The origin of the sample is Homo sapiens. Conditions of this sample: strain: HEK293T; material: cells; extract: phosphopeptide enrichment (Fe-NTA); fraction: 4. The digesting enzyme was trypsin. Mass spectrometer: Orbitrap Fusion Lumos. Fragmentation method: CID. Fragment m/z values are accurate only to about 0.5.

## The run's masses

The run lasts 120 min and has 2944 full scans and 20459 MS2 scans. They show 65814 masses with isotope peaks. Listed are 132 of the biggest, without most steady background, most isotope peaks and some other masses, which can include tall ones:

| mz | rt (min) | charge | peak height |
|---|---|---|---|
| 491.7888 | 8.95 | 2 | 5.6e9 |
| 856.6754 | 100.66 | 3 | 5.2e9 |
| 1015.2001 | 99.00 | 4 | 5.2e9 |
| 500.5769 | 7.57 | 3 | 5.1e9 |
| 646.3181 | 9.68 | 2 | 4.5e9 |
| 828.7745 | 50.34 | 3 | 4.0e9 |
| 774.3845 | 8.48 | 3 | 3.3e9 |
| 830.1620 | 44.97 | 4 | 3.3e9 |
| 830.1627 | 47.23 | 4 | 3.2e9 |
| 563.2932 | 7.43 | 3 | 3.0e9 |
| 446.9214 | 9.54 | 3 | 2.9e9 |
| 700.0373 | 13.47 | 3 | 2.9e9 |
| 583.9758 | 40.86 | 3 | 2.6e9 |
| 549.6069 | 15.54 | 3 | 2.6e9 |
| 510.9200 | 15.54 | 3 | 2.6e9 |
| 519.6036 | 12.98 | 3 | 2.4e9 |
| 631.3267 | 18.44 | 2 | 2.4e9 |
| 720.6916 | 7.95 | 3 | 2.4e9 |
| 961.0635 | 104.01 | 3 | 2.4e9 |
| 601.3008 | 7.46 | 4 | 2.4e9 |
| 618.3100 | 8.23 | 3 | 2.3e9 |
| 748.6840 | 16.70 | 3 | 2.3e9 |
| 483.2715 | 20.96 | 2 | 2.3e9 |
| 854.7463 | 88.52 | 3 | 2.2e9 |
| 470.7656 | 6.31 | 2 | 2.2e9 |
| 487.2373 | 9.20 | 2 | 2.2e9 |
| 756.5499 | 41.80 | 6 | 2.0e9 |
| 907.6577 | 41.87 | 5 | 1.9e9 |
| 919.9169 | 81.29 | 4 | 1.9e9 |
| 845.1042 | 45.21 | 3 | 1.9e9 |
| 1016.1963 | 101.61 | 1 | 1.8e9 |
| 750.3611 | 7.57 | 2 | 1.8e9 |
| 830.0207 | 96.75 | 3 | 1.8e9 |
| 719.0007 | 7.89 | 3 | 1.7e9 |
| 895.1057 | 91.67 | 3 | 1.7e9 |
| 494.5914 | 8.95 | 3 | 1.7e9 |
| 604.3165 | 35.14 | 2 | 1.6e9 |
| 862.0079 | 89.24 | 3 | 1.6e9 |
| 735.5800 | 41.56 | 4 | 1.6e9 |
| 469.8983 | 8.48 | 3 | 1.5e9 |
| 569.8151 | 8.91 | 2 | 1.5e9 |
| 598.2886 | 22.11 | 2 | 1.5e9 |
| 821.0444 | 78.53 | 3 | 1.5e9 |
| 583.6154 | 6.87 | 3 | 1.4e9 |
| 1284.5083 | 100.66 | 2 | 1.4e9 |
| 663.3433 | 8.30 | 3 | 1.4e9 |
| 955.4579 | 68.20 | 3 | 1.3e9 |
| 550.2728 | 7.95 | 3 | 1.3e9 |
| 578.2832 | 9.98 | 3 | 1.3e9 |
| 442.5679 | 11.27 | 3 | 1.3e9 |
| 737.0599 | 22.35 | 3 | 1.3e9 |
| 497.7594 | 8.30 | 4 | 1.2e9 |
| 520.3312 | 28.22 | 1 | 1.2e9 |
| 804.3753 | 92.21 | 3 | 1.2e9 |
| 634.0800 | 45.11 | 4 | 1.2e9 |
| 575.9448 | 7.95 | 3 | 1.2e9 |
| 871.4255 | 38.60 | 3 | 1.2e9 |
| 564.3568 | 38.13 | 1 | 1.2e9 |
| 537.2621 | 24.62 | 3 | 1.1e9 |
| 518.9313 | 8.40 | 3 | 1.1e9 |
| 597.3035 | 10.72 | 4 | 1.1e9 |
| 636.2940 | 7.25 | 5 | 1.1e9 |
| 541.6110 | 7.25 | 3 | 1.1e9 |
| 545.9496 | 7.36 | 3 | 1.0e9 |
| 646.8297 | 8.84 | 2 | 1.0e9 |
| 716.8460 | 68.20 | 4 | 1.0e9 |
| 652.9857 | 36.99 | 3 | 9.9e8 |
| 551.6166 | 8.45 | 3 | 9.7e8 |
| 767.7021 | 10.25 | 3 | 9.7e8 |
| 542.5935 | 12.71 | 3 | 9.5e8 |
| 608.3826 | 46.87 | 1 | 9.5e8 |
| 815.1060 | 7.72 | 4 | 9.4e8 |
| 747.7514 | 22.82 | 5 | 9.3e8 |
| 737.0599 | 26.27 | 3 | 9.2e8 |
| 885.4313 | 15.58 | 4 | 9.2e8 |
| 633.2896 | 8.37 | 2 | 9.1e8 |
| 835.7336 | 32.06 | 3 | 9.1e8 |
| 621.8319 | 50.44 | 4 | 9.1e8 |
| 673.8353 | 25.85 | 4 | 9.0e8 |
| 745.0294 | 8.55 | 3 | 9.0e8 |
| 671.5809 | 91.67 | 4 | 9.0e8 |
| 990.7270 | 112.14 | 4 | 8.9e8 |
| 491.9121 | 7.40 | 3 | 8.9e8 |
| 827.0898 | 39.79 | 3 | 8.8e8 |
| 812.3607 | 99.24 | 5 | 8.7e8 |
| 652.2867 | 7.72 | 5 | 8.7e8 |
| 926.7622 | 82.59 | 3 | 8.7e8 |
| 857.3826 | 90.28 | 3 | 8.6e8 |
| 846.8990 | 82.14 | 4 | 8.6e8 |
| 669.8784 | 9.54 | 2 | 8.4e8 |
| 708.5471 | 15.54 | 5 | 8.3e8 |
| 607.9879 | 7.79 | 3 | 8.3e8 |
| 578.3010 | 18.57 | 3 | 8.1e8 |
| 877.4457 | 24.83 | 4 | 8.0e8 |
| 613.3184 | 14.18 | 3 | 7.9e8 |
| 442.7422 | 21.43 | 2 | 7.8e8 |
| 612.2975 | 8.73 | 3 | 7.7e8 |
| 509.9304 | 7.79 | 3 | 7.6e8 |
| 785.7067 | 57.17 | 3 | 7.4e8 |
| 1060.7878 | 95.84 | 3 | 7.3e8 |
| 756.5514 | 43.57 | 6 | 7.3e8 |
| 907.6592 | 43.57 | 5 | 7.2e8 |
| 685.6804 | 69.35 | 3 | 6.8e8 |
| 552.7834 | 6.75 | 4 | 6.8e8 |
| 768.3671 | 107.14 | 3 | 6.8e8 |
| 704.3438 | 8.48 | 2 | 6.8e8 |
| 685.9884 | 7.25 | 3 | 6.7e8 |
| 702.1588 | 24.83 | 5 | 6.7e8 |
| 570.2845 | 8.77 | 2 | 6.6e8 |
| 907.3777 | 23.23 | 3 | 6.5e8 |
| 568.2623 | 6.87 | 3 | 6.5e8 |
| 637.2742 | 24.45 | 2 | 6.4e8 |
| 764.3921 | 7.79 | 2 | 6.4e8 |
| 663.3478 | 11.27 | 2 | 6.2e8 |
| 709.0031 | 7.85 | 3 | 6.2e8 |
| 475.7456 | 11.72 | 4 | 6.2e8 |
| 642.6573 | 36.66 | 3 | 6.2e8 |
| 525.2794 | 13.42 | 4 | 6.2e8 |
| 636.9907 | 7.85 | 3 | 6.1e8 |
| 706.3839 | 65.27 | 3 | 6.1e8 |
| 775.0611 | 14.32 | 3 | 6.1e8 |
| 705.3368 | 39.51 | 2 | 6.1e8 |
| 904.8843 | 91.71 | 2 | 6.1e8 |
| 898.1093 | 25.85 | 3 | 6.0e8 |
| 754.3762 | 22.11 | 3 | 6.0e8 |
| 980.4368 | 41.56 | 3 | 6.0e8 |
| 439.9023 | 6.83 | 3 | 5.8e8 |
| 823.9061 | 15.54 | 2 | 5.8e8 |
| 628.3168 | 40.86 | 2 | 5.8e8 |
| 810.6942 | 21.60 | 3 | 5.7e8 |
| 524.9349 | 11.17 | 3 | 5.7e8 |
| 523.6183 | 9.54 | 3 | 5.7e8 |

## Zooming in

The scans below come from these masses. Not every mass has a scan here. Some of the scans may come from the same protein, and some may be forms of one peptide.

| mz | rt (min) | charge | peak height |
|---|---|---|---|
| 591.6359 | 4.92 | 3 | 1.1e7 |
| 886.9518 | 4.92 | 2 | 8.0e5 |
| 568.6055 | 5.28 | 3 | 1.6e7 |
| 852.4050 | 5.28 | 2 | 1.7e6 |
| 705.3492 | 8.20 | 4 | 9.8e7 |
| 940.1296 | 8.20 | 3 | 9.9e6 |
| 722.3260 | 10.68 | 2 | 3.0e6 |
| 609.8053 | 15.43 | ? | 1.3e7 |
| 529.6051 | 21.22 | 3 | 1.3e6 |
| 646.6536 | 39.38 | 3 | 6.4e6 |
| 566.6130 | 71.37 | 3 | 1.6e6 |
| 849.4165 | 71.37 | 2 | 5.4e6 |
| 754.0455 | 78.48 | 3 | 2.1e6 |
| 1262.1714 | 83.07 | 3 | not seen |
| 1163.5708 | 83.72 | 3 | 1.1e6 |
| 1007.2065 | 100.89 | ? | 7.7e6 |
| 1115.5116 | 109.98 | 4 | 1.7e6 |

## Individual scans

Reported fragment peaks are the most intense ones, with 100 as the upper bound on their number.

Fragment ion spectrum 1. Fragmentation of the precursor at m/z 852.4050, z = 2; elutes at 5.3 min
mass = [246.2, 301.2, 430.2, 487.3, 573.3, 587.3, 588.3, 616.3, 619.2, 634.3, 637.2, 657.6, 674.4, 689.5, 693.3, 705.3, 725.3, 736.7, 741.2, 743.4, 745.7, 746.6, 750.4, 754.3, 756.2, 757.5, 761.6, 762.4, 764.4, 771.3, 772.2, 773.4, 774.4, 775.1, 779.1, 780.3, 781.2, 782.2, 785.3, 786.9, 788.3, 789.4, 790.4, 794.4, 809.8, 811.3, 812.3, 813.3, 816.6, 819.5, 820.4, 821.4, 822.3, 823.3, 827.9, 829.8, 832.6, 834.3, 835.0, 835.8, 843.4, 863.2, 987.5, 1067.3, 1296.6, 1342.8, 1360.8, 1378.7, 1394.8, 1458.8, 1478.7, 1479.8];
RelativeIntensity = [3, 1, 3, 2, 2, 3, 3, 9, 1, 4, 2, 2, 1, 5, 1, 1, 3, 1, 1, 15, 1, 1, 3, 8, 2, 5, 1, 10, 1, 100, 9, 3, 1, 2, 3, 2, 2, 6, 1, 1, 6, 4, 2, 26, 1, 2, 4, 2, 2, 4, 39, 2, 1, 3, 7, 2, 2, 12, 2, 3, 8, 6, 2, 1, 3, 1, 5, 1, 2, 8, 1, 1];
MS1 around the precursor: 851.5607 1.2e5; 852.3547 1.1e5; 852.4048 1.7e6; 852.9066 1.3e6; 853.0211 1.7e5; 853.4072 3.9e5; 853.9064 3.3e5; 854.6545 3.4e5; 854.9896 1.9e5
Annotation: y2 +AR at 246.2, y7 at 863.2, b1 +(tmt)-K(tmt) at 587.3, b8 at 1458.8, b2-NH3 at 657.6, b3-H3PO4 at 743.4, b3-H2O at 823.3, b8-H3PO4 at 1360.8, precursor-H2O++ at 843.4
ID: (tmt)-K(tmt)SS(ph)PEM(ox)EDAR - 0.85 / something else - 0.15
From: Msx2-interacting protein (SPEN, Q96T58)

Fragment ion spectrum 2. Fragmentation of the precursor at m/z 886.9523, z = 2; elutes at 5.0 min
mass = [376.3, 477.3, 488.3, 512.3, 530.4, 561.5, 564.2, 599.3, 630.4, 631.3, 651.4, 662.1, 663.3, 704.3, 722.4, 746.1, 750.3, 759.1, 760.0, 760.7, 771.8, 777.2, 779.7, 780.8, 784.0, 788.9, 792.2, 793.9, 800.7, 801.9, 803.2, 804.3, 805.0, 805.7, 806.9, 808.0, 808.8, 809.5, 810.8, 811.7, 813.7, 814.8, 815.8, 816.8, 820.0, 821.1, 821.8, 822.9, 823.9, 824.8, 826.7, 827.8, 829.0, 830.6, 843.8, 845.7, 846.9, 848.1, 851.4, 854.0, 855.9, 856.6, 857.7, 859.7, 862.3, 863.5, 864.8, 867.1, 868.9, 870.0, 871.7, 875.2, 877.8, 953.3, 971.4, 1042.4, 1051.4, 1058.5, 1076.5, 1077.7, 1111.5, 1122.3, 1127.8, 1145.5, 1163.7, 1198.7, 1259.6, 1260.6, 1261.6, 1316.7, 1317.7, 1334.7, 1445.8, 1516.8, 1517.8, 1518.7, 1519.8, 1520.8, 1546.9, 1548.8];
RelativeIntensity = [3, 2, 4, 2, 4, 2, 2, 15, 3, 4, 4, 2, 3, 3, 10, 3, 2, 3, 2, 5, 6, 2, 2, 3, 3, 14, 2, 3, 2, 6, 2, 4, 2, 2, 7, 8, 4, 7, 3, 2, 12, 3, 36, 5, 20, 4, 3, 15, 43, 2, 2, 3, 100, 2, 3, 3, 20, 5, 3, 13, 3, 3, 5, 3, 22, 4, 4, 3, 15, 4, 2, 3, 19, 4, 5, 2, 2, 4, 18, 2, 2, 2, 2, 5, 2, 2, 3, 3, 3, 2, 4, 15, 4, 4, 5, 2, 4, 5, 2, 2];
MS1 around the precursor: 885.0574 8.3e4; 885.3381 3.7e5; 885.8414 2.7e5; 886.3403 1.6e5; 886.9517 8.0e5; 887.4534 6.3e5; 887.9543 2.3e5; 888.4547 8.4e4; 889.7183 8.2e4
Annotation: y1 +K(tmt) at 376.3, y2 +T at 477.3, y4 +SS at 651.4, y5 +A at 722.4, y6 +E at 851.4, y8 +PQ at 1076.5, b3 +(tmt)-SGR at 530.4, b7 at 1051.4, y5-H2O at 704.3, y9-H3PO4 at 1145.5, b4-H3PO4 at 599.3, b9-H3PO4 at 1111.5, b10-H3PO4 at 1198.7, precursor-H2O++ at 877.8, y8 iso1 at 1077.7
ID: (tmt)-SGRS(ph)PQEASSTK(tmt) - 0.85 / something else - 0.15
From: Protein lin-28 homolog B (LIN28B, Q6ZN17)

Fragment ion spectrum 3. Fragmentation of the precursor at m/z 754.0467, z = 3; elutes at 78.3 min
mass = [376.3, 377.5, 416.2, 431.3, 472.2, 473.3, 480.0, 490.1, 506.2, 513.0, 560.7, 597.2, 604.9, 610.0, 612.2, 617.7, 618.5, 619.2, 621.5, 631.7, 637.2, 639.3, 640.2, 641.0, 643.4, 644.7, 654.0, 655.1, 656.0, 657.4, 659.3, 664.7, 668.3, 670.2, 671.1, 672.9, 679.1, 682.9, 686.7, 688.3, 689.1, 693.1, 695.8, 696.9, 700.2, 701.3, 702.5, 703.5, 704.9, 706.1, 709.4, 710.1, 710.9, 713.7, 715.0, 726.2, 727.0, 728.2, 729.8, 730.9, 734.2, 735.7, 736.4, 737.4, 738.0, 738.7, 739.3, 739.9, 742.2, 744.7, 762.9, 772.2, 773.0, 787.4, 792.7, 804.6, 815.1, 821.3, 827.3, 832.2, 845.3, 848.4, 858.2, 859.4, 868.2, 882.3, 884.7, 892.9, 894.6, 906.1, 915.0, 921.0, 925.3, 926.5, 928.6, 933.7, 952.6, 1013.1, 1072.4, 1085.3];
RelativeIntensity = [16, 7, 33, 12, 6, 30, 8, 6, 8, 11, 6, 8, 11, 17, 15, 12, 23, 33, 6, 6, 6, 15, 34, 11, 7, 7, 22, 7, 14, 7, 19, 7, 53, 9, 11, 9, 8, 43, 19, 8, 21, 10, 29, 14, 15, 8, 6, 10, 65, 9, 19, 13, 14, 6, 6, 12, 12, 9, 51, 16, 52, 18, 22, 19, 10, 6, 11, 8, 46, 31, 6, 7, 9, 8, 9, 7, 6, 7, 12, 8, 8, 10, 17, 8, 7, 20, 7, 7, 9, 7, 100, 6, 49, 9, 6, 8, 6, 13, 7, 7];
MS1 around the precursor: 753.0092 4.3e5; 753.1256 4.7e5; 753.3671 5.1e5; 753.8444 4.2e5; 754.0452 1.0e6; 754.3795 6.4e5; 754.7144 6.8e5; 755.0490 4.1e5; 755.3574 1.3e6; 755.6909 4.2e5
Annotation: y1 +K(tmt) at 376.3, y2 +P at 473.3, y3 +S(ph) at 640.2, y6 +GDI at 925.3, y9++ +PLV at 617.7, y11++ +SS(ph) at 744.7, b2 +(tmt)-SV at 416.2, b11++ at 668.3, b10++ or b11-H3PO4++ at 619.2, y3 iso1 at 641.0
ID: (tmt)-SVPGTTSS(ph)PLVGDIS(ph)PK(tmt) - 0.90
From: Sex comb on midleg-like protein 2 (SCML2, Q9UQR0)

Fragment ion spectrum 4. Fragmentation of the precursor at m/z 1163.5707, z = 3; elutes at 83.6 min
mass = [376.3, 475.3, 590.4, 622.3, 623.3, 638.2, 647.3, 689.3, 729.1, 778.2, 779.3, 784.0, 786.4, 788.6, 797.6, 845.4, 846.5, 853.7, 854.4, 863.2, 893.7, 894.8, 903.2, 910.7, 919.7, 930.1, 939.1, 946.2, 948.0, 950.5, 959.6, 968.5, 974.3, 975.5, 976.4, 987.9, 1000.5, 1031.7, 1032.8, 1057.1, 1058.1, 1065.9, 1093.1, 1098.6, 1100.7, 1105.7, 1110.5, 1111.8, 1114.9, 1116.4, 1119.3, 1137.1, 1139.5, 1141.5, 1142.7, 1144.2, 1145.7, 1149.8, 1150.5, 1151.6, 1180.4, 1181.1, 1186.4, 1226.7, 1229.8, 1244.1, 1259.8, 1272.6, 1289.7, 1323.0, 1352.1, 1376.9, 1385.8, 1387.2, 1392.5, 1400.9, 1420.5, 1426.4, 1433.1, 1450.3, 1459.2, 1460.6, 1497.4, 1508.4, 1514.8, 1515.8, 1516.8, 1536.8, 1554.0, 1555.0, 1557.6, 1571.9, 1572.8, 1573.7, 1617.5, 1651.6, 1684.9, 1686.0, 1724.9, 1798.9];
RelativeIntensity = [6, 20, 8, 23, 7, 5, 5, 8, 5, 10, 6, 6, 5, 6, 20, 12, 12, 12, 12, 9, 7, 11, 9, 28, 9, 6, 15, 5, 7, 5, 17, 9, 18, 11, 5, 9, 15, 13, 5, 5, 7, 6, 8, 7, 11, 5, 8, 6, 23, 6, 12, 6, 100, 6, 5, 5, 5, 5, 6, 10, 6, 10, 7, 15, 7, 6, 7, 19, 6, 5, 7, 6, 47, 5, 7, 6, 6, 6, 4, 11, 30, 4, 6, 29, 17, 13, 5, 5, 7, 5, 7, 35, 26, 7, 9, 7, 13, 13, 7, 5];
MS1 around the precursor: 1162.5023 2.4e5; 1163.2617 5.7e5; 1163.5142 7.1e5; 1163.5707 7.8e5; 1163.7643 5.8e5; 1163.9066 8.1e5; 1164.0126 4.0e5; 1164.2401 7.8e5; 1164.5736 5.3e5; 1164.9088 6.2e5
Annotation: y1 +K(tmt) at 376.3, y2 +V at 475.3, y3 +D at 590.4, y4 +V at 689.3, y5 +V at 788.6, y6 +G at 845.4, y7 +E at 974.3, y8 +G at 1031.7, y10 +EE at 1289.7, y12 +PQ at 1514.8, y13 +G at 1571.9, y13++ at 786.4, y14 +L at 1684.9, y16++ +HL at 968.5, y19++ +VTY at 1149.8, b12++ at 778.2, b14++ +HL at 903.2, b15++ +L at 959.6, b20++ at 1229.8, b25++ at 1450.3, b4-H3PO4 at 622.3, b11-H3PO4++ at 647.3, b12-H3PO4++ at 729.1, b13-H3PO4++ at 797.6, b14-H3PO4++ at 854.4, b15-H3PO4++ at 910.7, b16-H3PO4++ at 939.1, b16++ or b17-H3PO4++ at 987.9, b4-H3PO4 iso1 at 623.3, y7 iso1 at 975.5, y8 iso1 at 1032.8, y12 iso1 at 1515.8, y13 iso1 at 1572.8, y14 iso1 at 1686.0
ID: (tmt)-EGHS(ph)PEGSTVTYHLLGPQEEGEGVVDVK(tmt) - 0.60 / (tmt)-EGHSPEGS(ph)TVTYHLLGPQEEGEGVVDVK(tmt) - 0.20 / (tmt)-EGHSPEGST(ph)VTYHLLGPQEEGEGVVDVK(tmt) - 0.10 / (tmt)-EGHSPEGSTVT(ph)YHLLGPQEEGEGVVDVK(tmt) - 0.05
From: Peroxisomal membrane protein PEX14 (PEX14, O75381)

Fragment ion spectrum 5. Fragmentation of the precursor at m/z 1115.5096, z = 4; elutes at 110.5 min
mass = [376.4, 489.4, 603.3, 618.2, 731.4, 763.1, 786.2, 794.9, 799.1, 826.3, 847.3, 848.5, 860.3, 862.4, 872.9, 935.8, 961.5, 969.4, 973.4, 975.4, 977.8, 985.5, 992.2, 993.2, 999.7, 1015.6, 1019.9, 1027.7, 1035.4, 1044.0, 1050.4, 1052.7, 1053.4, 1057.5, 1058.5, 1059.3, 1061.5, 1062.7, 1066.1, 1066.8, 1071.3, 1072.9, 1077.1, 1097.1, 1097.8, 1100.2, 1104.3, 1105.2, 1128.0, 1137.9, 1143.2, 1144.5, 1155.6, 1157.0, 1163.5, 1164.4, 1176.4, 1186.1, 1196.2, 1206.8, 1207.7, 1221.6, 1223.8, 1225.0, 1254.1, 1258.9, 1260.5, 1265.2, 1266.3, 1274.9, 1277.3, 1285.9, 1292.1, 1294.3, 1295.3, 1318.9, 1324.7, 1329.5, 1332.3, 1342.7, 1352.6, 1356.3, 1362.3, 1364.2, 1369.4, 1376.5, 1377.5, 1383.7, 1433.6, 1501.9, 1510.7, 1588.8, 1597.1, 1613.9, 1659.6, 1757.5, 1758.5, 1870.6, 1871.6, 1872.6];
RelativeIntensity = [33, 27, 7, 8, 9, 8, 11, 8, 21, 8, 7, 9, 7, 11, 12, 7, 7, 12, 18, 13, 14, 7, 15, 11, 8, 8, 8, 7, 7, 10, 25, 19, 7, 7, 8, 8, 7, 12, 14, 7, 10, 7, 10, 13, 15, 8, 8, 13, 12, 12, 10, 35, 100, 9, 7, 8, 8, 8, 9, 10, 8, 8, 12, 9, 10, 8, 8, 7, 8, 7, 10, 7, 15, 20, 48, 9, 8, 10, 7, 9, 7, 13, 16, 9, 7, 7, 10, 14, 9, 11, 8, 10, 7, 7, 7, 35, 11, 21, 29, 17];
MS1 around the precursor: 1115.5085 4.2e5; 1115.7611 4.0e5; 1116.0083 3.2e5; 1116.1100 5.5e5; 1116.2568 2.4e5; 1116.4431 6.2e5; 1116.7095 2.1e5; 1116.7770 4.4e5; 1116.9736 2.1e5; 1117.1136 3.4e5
Annotation: y1 +K(tmt) at 376.4, y2 +I at 489.4, y4 +EL at 731.4, y5 +E at 860.3, y6 +T at 961.5, y23++ at 1433.6, b6 at 975.4, b7 +E at 1104.3, b13 at 1870.6, b17++ at 1137.9, y7-NH3 at 1057.5, y29-H3PO4++ at 1757.5, b21-H3PO4++ at 1342.7, b13 iso1 at 1871.6
ID: (tmt)-TFQQIQEEEDDDYPGSYS(ph)PQDPS(ph)AGPLLTEELIK(tmt) picked at isotope +1 - 0.40 / (tmt)-TFQQIQEEEDDDYPGS(ph)YS(ph)PQDPSAGPLLTEELIK(tmt) picked at isotope +1 - 0.30 / (tmt)-TFQQIQEEEDDDYPGSY(ph)S(ph)PQDPSAGPLLTEELIK(tmt) picked at isotope +1 - 0.05 / (tmt)-TFQQIQEEEDDDYPGS(ph)YSPQDPS(ph)AGPLLTEELIK(tmt) picked at isotope +1 - 0.05 / something else - 0.20
From: Regulation of nuclear pre-mRNA domain-containing protein 1B (RPRD1B, Q9NQG5)

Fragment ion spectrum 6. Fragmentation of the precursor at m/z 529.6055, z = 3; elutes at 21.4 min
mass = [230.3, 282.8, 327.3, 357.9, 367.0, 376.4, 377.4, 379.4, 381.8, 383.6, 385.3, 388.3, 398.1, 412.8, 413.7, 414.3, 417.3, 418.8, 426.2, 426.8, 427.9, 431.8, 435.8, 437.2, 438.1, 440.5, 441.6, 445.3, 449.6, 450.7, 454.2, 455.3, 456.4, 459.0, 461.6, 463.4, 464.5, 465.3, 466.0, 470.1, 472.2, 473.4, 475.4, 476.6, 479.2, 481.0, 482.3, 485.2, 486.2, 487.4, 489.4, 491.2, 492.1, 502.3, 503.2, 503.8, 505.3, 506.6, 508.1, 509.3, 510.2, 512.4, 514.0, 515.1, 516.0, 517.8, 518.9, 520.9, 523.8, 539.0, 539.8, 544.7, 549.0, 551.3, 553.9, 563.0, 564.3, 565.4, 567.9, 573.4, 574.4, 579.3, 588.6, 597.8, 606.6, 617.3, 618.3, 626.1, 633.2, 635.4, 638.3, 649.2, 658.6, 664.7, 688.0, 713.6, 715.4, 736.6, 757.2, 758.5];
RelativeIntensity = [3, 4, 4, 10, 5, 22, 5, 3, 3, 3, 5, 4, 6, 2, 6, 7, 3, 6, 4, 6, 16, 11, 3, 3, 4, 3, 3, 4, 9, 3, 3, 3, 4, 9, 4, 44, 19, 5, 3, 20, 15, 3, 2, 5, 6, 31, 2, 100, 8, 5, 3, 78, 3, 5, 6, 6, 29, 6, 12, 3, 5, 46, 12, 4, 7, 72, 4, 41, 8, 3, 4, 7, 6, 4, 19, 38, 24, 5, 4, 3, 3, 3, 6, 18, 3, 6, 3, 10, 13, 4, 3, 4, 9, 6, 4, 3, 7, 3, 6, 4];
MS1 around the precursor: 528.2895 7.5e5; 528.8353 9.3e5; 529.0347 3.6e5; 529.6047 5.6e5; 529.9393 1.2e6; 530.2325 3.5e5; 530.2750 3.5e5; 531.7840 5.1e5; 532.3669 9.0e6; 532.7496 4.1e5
Annotation: y1 +K(tmt) at 376.4, y2 +S at 463.4, y3 +T at 564.3, y7++ at 508.1, b2 +(tmt)-EL at 472.2, b3 +T at 573.4, b7++ at 512.4, b8++ +T at 563.0, y5-H2O++ at 357.9, y7-H3PO4++ at 459.0, b6-H3PO4++ at 427.9, b8-H3PO4++ at 514.0, b8-H2O++ at 553.9, y1 iso1 at 377.4, y3 iso1 at 565.4
ID: (tmt)-ELTDS(ph)PATSK(tmt) - 0.95
From: Zinc finger homeobox protein 3 (ZFHX3, Q15911)

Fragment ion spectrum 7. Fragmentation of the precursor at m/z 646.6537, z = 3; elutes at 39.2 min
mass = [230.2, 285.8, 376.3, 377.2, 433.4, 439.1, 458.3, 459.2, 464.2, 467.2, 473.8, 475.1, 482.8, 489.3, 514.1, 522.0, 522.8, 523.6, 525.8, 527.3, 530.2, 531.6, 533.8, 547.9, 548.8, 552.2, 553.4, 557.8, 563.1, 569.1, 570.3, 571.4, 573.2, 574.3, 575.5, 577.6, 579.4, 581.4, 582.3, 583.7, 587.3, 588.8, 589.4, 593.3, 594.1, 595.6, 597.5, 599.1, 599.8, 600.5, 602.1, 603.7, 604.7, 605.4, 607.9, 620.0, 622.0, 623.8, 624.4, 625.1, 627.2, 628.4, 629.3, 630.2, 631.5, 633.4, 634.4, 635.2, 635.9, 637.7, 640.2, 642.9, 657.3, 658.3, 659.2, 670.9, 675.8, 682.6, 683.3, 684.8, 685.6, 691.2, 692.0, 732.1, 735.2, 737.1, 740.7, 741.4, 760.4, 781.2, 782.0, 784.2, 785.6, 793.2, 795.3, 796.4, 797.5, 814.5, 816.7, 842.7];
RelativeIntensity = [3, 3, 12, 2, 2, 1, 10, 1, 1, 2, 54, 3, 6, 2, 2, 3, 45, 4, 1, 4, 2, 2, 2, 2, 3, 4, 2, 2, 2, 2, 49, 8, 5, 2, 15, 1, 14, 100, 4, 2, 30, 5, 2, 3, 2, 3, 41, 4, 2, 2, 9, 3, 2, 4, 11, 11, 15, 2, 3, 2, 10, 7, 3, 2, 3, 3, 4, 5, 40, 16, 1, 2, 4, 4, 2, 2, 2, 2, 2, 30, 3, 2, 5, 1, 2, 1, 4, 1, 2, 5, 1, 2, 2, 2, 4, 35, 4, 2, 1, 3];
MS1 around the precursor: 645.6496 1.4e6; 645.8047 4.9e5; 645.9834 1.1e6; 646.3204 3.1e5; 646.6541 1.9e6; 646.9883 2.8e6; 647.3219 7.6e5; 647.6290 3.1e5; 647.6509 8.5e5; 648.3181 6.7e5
Annotation: y1 +K(tmt) at 376.3, y3 +PP at 570.3, y5 +PE at 796.4, y8++ +PPS(ph) at 579.4, y9++ +R at 657.3, b2 +(tmt)-ID at 458.3, b8++ at 620.0, b3-H3PO4 at 527.3, b4-H3PO4 at 683.3, b7-H3PO4++ at 522.8, b9-H3PO4++ at 635.9, b9++ or b10-H3PO4++ at 684.8, y1 iso1 at 377.2, b2 iso1 at 459.2, y5 iso1 at 797.5
ID: (tmt)-IDS(ph)RPPS(ph)PEPPK(tmt) - 0.99
From: Zinc finger homeobox protein 3 (ZFHX3, Q15911)

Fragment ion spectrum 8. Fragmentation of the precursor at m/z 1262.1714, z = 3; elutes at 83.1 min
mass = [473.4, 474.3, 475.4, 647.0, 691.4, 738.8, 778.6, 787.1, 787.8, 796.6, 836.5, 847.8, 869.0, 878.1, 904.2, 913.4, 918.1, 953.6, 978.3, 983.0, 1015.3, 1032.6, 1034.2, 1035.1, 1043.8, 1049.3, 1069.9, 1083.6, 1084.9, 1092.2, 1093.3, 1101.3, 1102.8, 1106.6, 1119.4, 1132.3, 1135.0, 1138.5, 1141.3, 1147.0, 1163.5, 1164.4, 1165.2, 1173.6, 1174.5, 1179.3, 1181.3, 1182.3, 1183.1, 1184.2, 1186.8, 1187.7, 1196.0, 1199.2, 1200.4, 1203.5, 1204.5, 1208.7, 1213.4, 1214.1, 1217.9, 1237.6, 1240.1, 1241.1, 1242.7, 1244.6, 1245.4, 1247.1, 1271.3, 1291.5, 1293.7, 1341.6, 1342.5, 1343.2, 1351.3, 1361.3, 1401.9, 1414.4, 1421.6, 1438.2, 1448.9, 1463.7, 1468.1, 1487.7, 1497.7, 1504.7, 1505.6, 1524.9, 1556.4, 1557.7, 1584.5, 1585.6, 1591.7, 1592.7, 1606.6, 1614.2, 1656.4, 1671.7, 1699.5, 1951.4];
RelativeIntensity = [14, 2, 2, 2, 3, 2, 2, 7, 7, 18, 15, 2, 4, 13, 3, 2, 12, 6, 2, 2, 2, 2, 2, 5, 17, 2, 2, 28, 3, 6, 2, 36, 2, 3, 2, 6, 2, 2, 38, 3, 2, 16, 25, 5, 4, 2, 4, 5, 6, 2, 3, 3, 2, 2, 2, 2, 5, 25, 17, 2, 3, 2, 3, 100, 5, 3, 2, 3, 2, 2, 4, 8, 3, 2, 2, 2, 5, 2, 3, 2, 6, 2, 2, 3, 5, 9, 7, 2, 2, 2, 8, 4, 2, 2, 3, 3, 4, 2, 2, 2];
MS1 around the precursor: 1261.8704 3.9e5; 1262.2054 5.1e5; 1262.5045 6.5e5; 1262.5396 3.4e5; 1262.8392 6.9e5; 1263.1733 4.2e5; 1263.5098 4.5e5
Annotation: y2 +PK(tmt) at 473.4, y12 at 1671.7, y13++ +Y at 918.1, y14++ +A at 953.6, y16++ +PY at 1083.6, y17++ +D at 1141.3, y20++ +AAY at 1293.7, y22++ +SE at 1401.9, y28+++ at 1165.2, b6 at 691.4, b12 at 1341.6, b13 +Y at 1504.7, b21++ at 1247.1, y11-NH3 at 1557.7, y13-H3PO4++ at 869.0, y17-H3PO4++ at 1092.2, y18-H3PO4++ at 1173.6, y20-H3PO4++ at 1244.6, b29-H3PO4++ at 1656.4, y12++ or b7-H2O at 836.5, y29-H2O+++ or y18-H2O++ at 1213.4, y2 iso1 at 474.3, b12 iso1 at 1342.5, b13 iso1 at 1505.6
ID: (ac)-SYPADDYESEAAYDPYAYPS(ph)DYDMHTGDPK(tmt) - 0.65 / (ac)-SYPADDYESEAAYDPYAYPSDYDMHT(ph)GDPK(tmt) - 0.25
From: Eukaryotic translation initiation factor 3 subunit L (EIF3L, Q9Y262)

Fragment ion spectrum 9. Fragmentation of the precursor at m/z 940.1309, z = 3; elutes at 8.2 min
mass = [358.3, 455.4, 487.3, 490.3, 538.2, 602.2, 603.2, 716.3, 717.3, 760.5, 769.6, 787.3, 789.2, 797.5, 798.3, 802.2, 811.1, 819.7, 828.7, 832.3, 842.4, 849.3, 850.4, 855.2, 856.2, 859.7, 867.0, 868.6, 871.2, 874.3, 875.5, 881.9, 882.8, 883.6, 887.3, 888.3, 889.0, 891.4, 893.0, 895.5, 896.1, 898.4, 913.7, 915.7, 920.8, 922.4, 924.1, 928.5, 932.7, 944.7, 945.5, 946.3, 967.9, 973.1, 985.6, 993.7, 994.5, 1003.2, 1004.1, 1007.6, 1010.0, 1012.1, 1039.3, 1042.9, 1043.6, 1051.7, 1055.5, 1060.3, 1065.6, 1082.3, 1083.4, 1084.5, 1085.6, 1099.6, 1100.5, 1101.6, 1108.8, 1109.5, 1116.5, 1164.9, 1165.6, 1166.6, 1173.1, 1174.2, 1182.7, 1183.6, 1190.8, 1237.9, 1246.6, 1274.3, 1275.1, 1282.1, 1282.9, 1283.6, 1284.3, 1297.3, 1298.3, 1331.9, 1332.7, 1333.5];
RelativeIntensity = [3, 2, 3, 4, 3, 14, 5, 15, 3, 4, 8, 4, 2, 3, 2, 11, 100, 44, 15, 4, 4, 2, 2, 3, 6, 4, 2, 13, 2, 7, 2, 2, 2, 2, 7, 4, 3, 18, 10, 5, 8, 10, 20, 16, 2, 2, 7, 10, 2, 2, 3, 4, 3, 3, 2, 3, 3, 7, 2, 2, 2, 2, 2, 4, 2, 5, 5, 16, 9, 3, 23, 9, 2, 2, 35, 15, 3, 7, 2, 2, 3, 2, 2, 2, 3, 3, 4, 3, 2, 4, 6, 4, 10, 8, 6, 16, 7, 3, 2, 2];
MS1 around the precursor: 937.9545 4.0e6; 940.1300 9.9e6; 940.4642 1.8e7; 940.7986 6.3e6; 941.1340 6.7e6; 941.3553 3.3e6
Annotation: y2 +NK(tmt) at 490.3, y4 +PE at 716.3, y5 +A at 787.3, y6 +S at 874.3, y8 +PE at 1100.5, y11++ +PK(tmt)T(ph) at 868.6, b2 +(tmt)-QE at 487.3, b3 +D at 602.2, b5 +TE at 832.3, b6 +N at 946.3, b7 +H at 1083.4, b9++ +PK(tmt) at 769.6, y9-H3PO4 at 1183.6, y15-H3PO4++ at 1060.3, b10-H3PO4++ at 811.1, b12-H3PO4++ at 924.1, b14-H3PO4++ at 1003.2, b17-H3PO4++ at 1173.1, y10++ or y11-H3PO4++ at 819.7, b3 iso1 at 603.2, y4 iso1 at 717.3, y6 iso1 at 875.5, b7 iso1 at 1084.5, y8 iso1 at 1101.6
ID: (tmt)-QEDTENHPK(tmt)T(ph)PESAPENK(tmt) - 0.99
From: Msx2-interacting protein (SPEN, Q96T58)

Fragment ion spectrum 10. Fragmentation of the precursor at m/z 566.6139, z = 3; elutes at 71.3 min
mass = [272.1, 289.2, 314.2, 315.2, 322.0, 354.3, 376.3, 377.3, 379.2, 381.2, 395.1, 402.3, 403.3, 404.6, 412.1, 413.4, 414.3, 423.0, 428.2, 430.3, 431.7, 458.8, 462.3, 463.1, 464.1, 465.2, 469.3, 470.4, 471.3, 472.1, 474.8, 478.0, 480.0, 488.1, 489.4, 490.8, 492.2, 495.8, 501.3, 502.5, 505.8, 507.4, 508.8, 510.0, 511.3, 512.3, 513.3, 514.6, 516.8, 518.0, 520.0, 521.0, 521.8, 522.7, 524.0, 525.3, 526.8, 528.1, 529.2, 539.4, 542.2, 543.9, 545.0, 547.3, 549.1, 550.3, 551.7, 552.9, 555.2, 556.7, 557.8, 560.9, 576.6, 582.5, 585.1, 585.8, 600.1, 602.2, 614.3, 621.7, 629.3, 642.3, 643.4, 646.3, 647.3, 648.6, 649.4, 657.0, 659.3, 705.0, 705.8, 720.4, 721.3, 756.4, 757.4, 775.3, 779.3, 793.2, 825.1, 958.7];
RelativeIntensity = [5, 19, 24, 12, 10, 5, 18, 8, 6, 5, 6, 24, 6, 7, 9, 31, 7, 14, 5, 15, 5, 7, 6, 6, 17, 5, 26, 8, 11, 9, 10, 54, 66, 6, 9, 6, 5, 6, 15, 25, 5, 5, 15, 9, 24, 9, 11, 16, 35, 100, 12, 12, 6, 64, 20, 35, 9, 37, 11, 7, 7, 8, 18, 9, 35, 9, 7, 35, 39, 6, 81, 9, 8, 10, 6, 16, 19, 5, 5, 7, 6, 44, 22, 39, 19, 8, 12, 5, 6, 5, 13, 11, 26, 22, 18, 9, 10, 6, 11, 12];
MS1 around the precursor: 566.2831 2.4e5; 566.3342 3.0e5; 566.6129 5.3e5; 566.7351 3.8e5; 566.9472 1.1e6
Annotation: y2 +NR at 289.2, y5 +DEL at 646.3, y6 +E at 775.3, b2 +(tmt)-LS at 430.3, b4 +VL at 642.3, b5 +N at 756.4, b6++ +S(ph) at 462.3, b7++ +E at 526.8, y2-NH3 at 272.1, b3-H2O at 511.3, b6-H3PO4++ at 413.4, b7-H3PO4++ at 478.0, b7-H2O++ at 518.0, b9-H3PO4++ at 600.1, a3 at 501.3, y3 or a2 at 402.3, precursor-H2O+++ at 560.9, b3-H2O iso1 at 512.3, b4 iso1 at 643.4, y5 iso1 at 647.3
ID: (tmt)-LSVLNS(ph)EDELNR - 0.99
From: Msx2-interacting protein (SPEN, Q96T58)

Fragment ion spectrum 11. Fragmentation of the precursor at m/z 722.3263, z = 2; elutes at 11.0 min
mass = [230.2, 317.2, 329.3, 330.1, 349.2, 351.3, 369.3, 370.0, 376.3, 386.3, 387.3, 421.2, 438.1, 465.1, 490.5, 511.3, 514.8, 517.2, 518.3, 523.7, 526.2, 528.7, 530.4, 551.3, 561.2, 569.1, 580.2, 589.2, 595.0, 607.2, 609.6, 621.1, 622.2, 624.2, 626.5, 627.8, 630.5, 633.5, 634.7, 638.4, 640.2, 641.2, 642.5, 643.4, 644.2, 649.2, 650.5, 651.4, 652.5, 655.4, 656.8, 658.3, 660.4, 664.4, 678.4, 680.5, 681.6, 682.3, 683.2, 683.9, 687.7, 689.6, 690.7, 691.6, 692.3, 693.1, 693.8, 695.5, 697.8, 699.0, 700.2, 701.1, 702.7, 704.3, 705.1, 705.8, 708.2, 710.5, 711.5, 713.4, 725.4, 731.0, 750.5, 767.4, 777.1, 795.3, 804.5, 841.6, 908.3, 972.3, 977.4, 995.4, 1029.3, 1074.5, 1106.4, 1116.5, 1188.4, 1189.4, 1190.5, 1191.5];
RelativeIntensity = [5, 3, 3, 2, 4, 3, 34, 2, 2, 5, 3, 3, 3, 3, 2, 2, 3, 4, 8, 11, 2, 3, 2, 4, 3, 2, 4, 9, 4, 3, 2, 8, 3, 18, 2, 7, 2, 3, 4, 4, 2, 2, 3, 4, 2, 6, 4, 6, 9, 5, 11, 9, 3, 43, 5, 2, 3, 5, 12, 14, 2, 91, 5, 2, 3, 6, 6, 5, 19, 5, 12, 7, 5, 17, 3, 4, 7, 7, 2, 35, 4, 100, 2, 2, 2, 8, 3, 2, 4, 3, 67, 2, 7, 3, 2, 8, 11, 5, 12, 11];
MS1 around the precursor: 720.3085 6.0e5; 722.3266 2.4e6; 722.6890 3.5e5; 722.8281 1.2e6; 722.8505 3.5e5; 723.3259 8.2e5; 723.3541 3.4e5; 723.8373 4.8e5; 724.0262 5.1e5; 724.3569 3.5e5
Annotation: y3 +PPR at 369.3, y5 +LS(ph) at 649.2, b1 +(tmt)-S at 317.2, b4 +GSC(cam) at 621.1, b5 +S at 708.2, b6 +S at 795.3, b7 +L at 908.3, y4-H3PO4 at 438.1, y4-H2O at 518.3, y5-H3PO4 at 551.3, y7-H3PO4 at 725.4, y9-H3PO4 at 972.3, y10-H3PO4 at 1029.3, b8-H3PO4 at 977.4, b9-H3PO4 at 1074.5, precursor-H2O++ at 713.4, b4 iso1 at 622.2
ID: (tmt)-SGSC(cam)SSLS(ph)PPR - 0.99
From: Msx2-interacting protein (SPEN, Q96T58)

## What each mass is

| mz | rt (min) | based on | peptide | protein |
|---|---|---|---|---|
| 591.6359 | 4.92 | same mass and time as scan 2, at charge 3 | (tmt)-SGRS(ph)PQEASSTK(tmt) | LIN28B |
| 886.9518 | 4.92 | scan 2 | (tmt)-SGRS(ph)PQEASSTK(tmt) | LIN28B |
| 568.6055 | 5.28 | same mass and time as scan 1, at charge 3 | (tmt)-K(tmt)SS(ph)PEM(ox)EDAR | SPEN |
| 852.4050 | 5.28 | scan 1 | (tmt)-K(tmt)SS(ph)PEM(ox)EDAR | SPEN |
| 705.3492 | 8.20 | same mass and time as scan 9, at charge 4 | (tmt)-QEDTENHPK(tmt)T(ph)PESAPENK(tmt) | SPEN |
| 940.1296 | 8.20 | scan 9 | (tmt)-QEDTENHPK(tmt)T(ph)PESAPENK(tmt) | SPEN |
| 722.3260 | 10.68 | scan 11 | (tmt)-SGSC(cam)SSLS(ph)PPR | SPEN |
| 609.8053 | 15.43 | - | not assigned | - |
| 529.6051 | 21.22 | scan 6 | (tmt)-ELTDS(ph)PATSK(tmt) | ZFHX3 |
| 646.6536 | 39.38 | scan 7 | (tmt)-IDS(ph)RPPS(ph)PEPPK(tmt) | ZFHX3 |
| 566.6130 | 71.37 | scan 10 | (tmt)-LSVLNS(ph)EDELNR | SPEN |
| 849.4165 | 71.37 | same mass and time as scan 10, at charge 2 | (tmt)-LSVLNS(ph)EDELNR | SPEN |
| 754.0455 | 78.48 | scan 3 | (tmt)-SVPGTTSS(ph)PLVGDIS(ph)PK(tmt) | SCML2 |
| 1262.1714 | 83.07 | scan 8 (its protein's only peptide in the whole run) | (ac)-SYPADDYESEAAYDPYAYPS(ph)DYDMHTGDPK(tmt) (site uncertain) | EIF3L (rests on one peptide) |
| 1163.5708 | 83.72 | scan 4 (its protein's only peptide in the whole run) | (tmt)-EGHS(ph)PEGSTVTYHLLGPQEEGEGVVDVK(tmt) (site uncertain) | PEX14 (rests on one peptide) |
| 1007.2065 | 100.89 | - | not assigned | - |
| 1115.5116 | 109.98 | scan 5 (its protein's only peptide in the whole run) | (tmt)-TFQQIQEEEDDDYPGSYS(ph)PQDPS(ph)AGPLLTEELIK(tmt) picked at isotope +1 (site uncertain) | RPRD1B (rests on one peptide) |

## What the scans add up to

- Scans 1, 9, 10 and 11: 4 peptides of Msx2-interacting protein (SPEN, Q96T58). These scans cover residues 763-773, 1004-1013, 1328-1339 and 1610-1627 of its 3664 residues.
- Scans 6 and 7: 2 peptides of Zinc finger homeobox protein 3 (ZFHX3, Q15911). These scans cover residues 1185-1194 and 2224-2235 of its 3703 residues.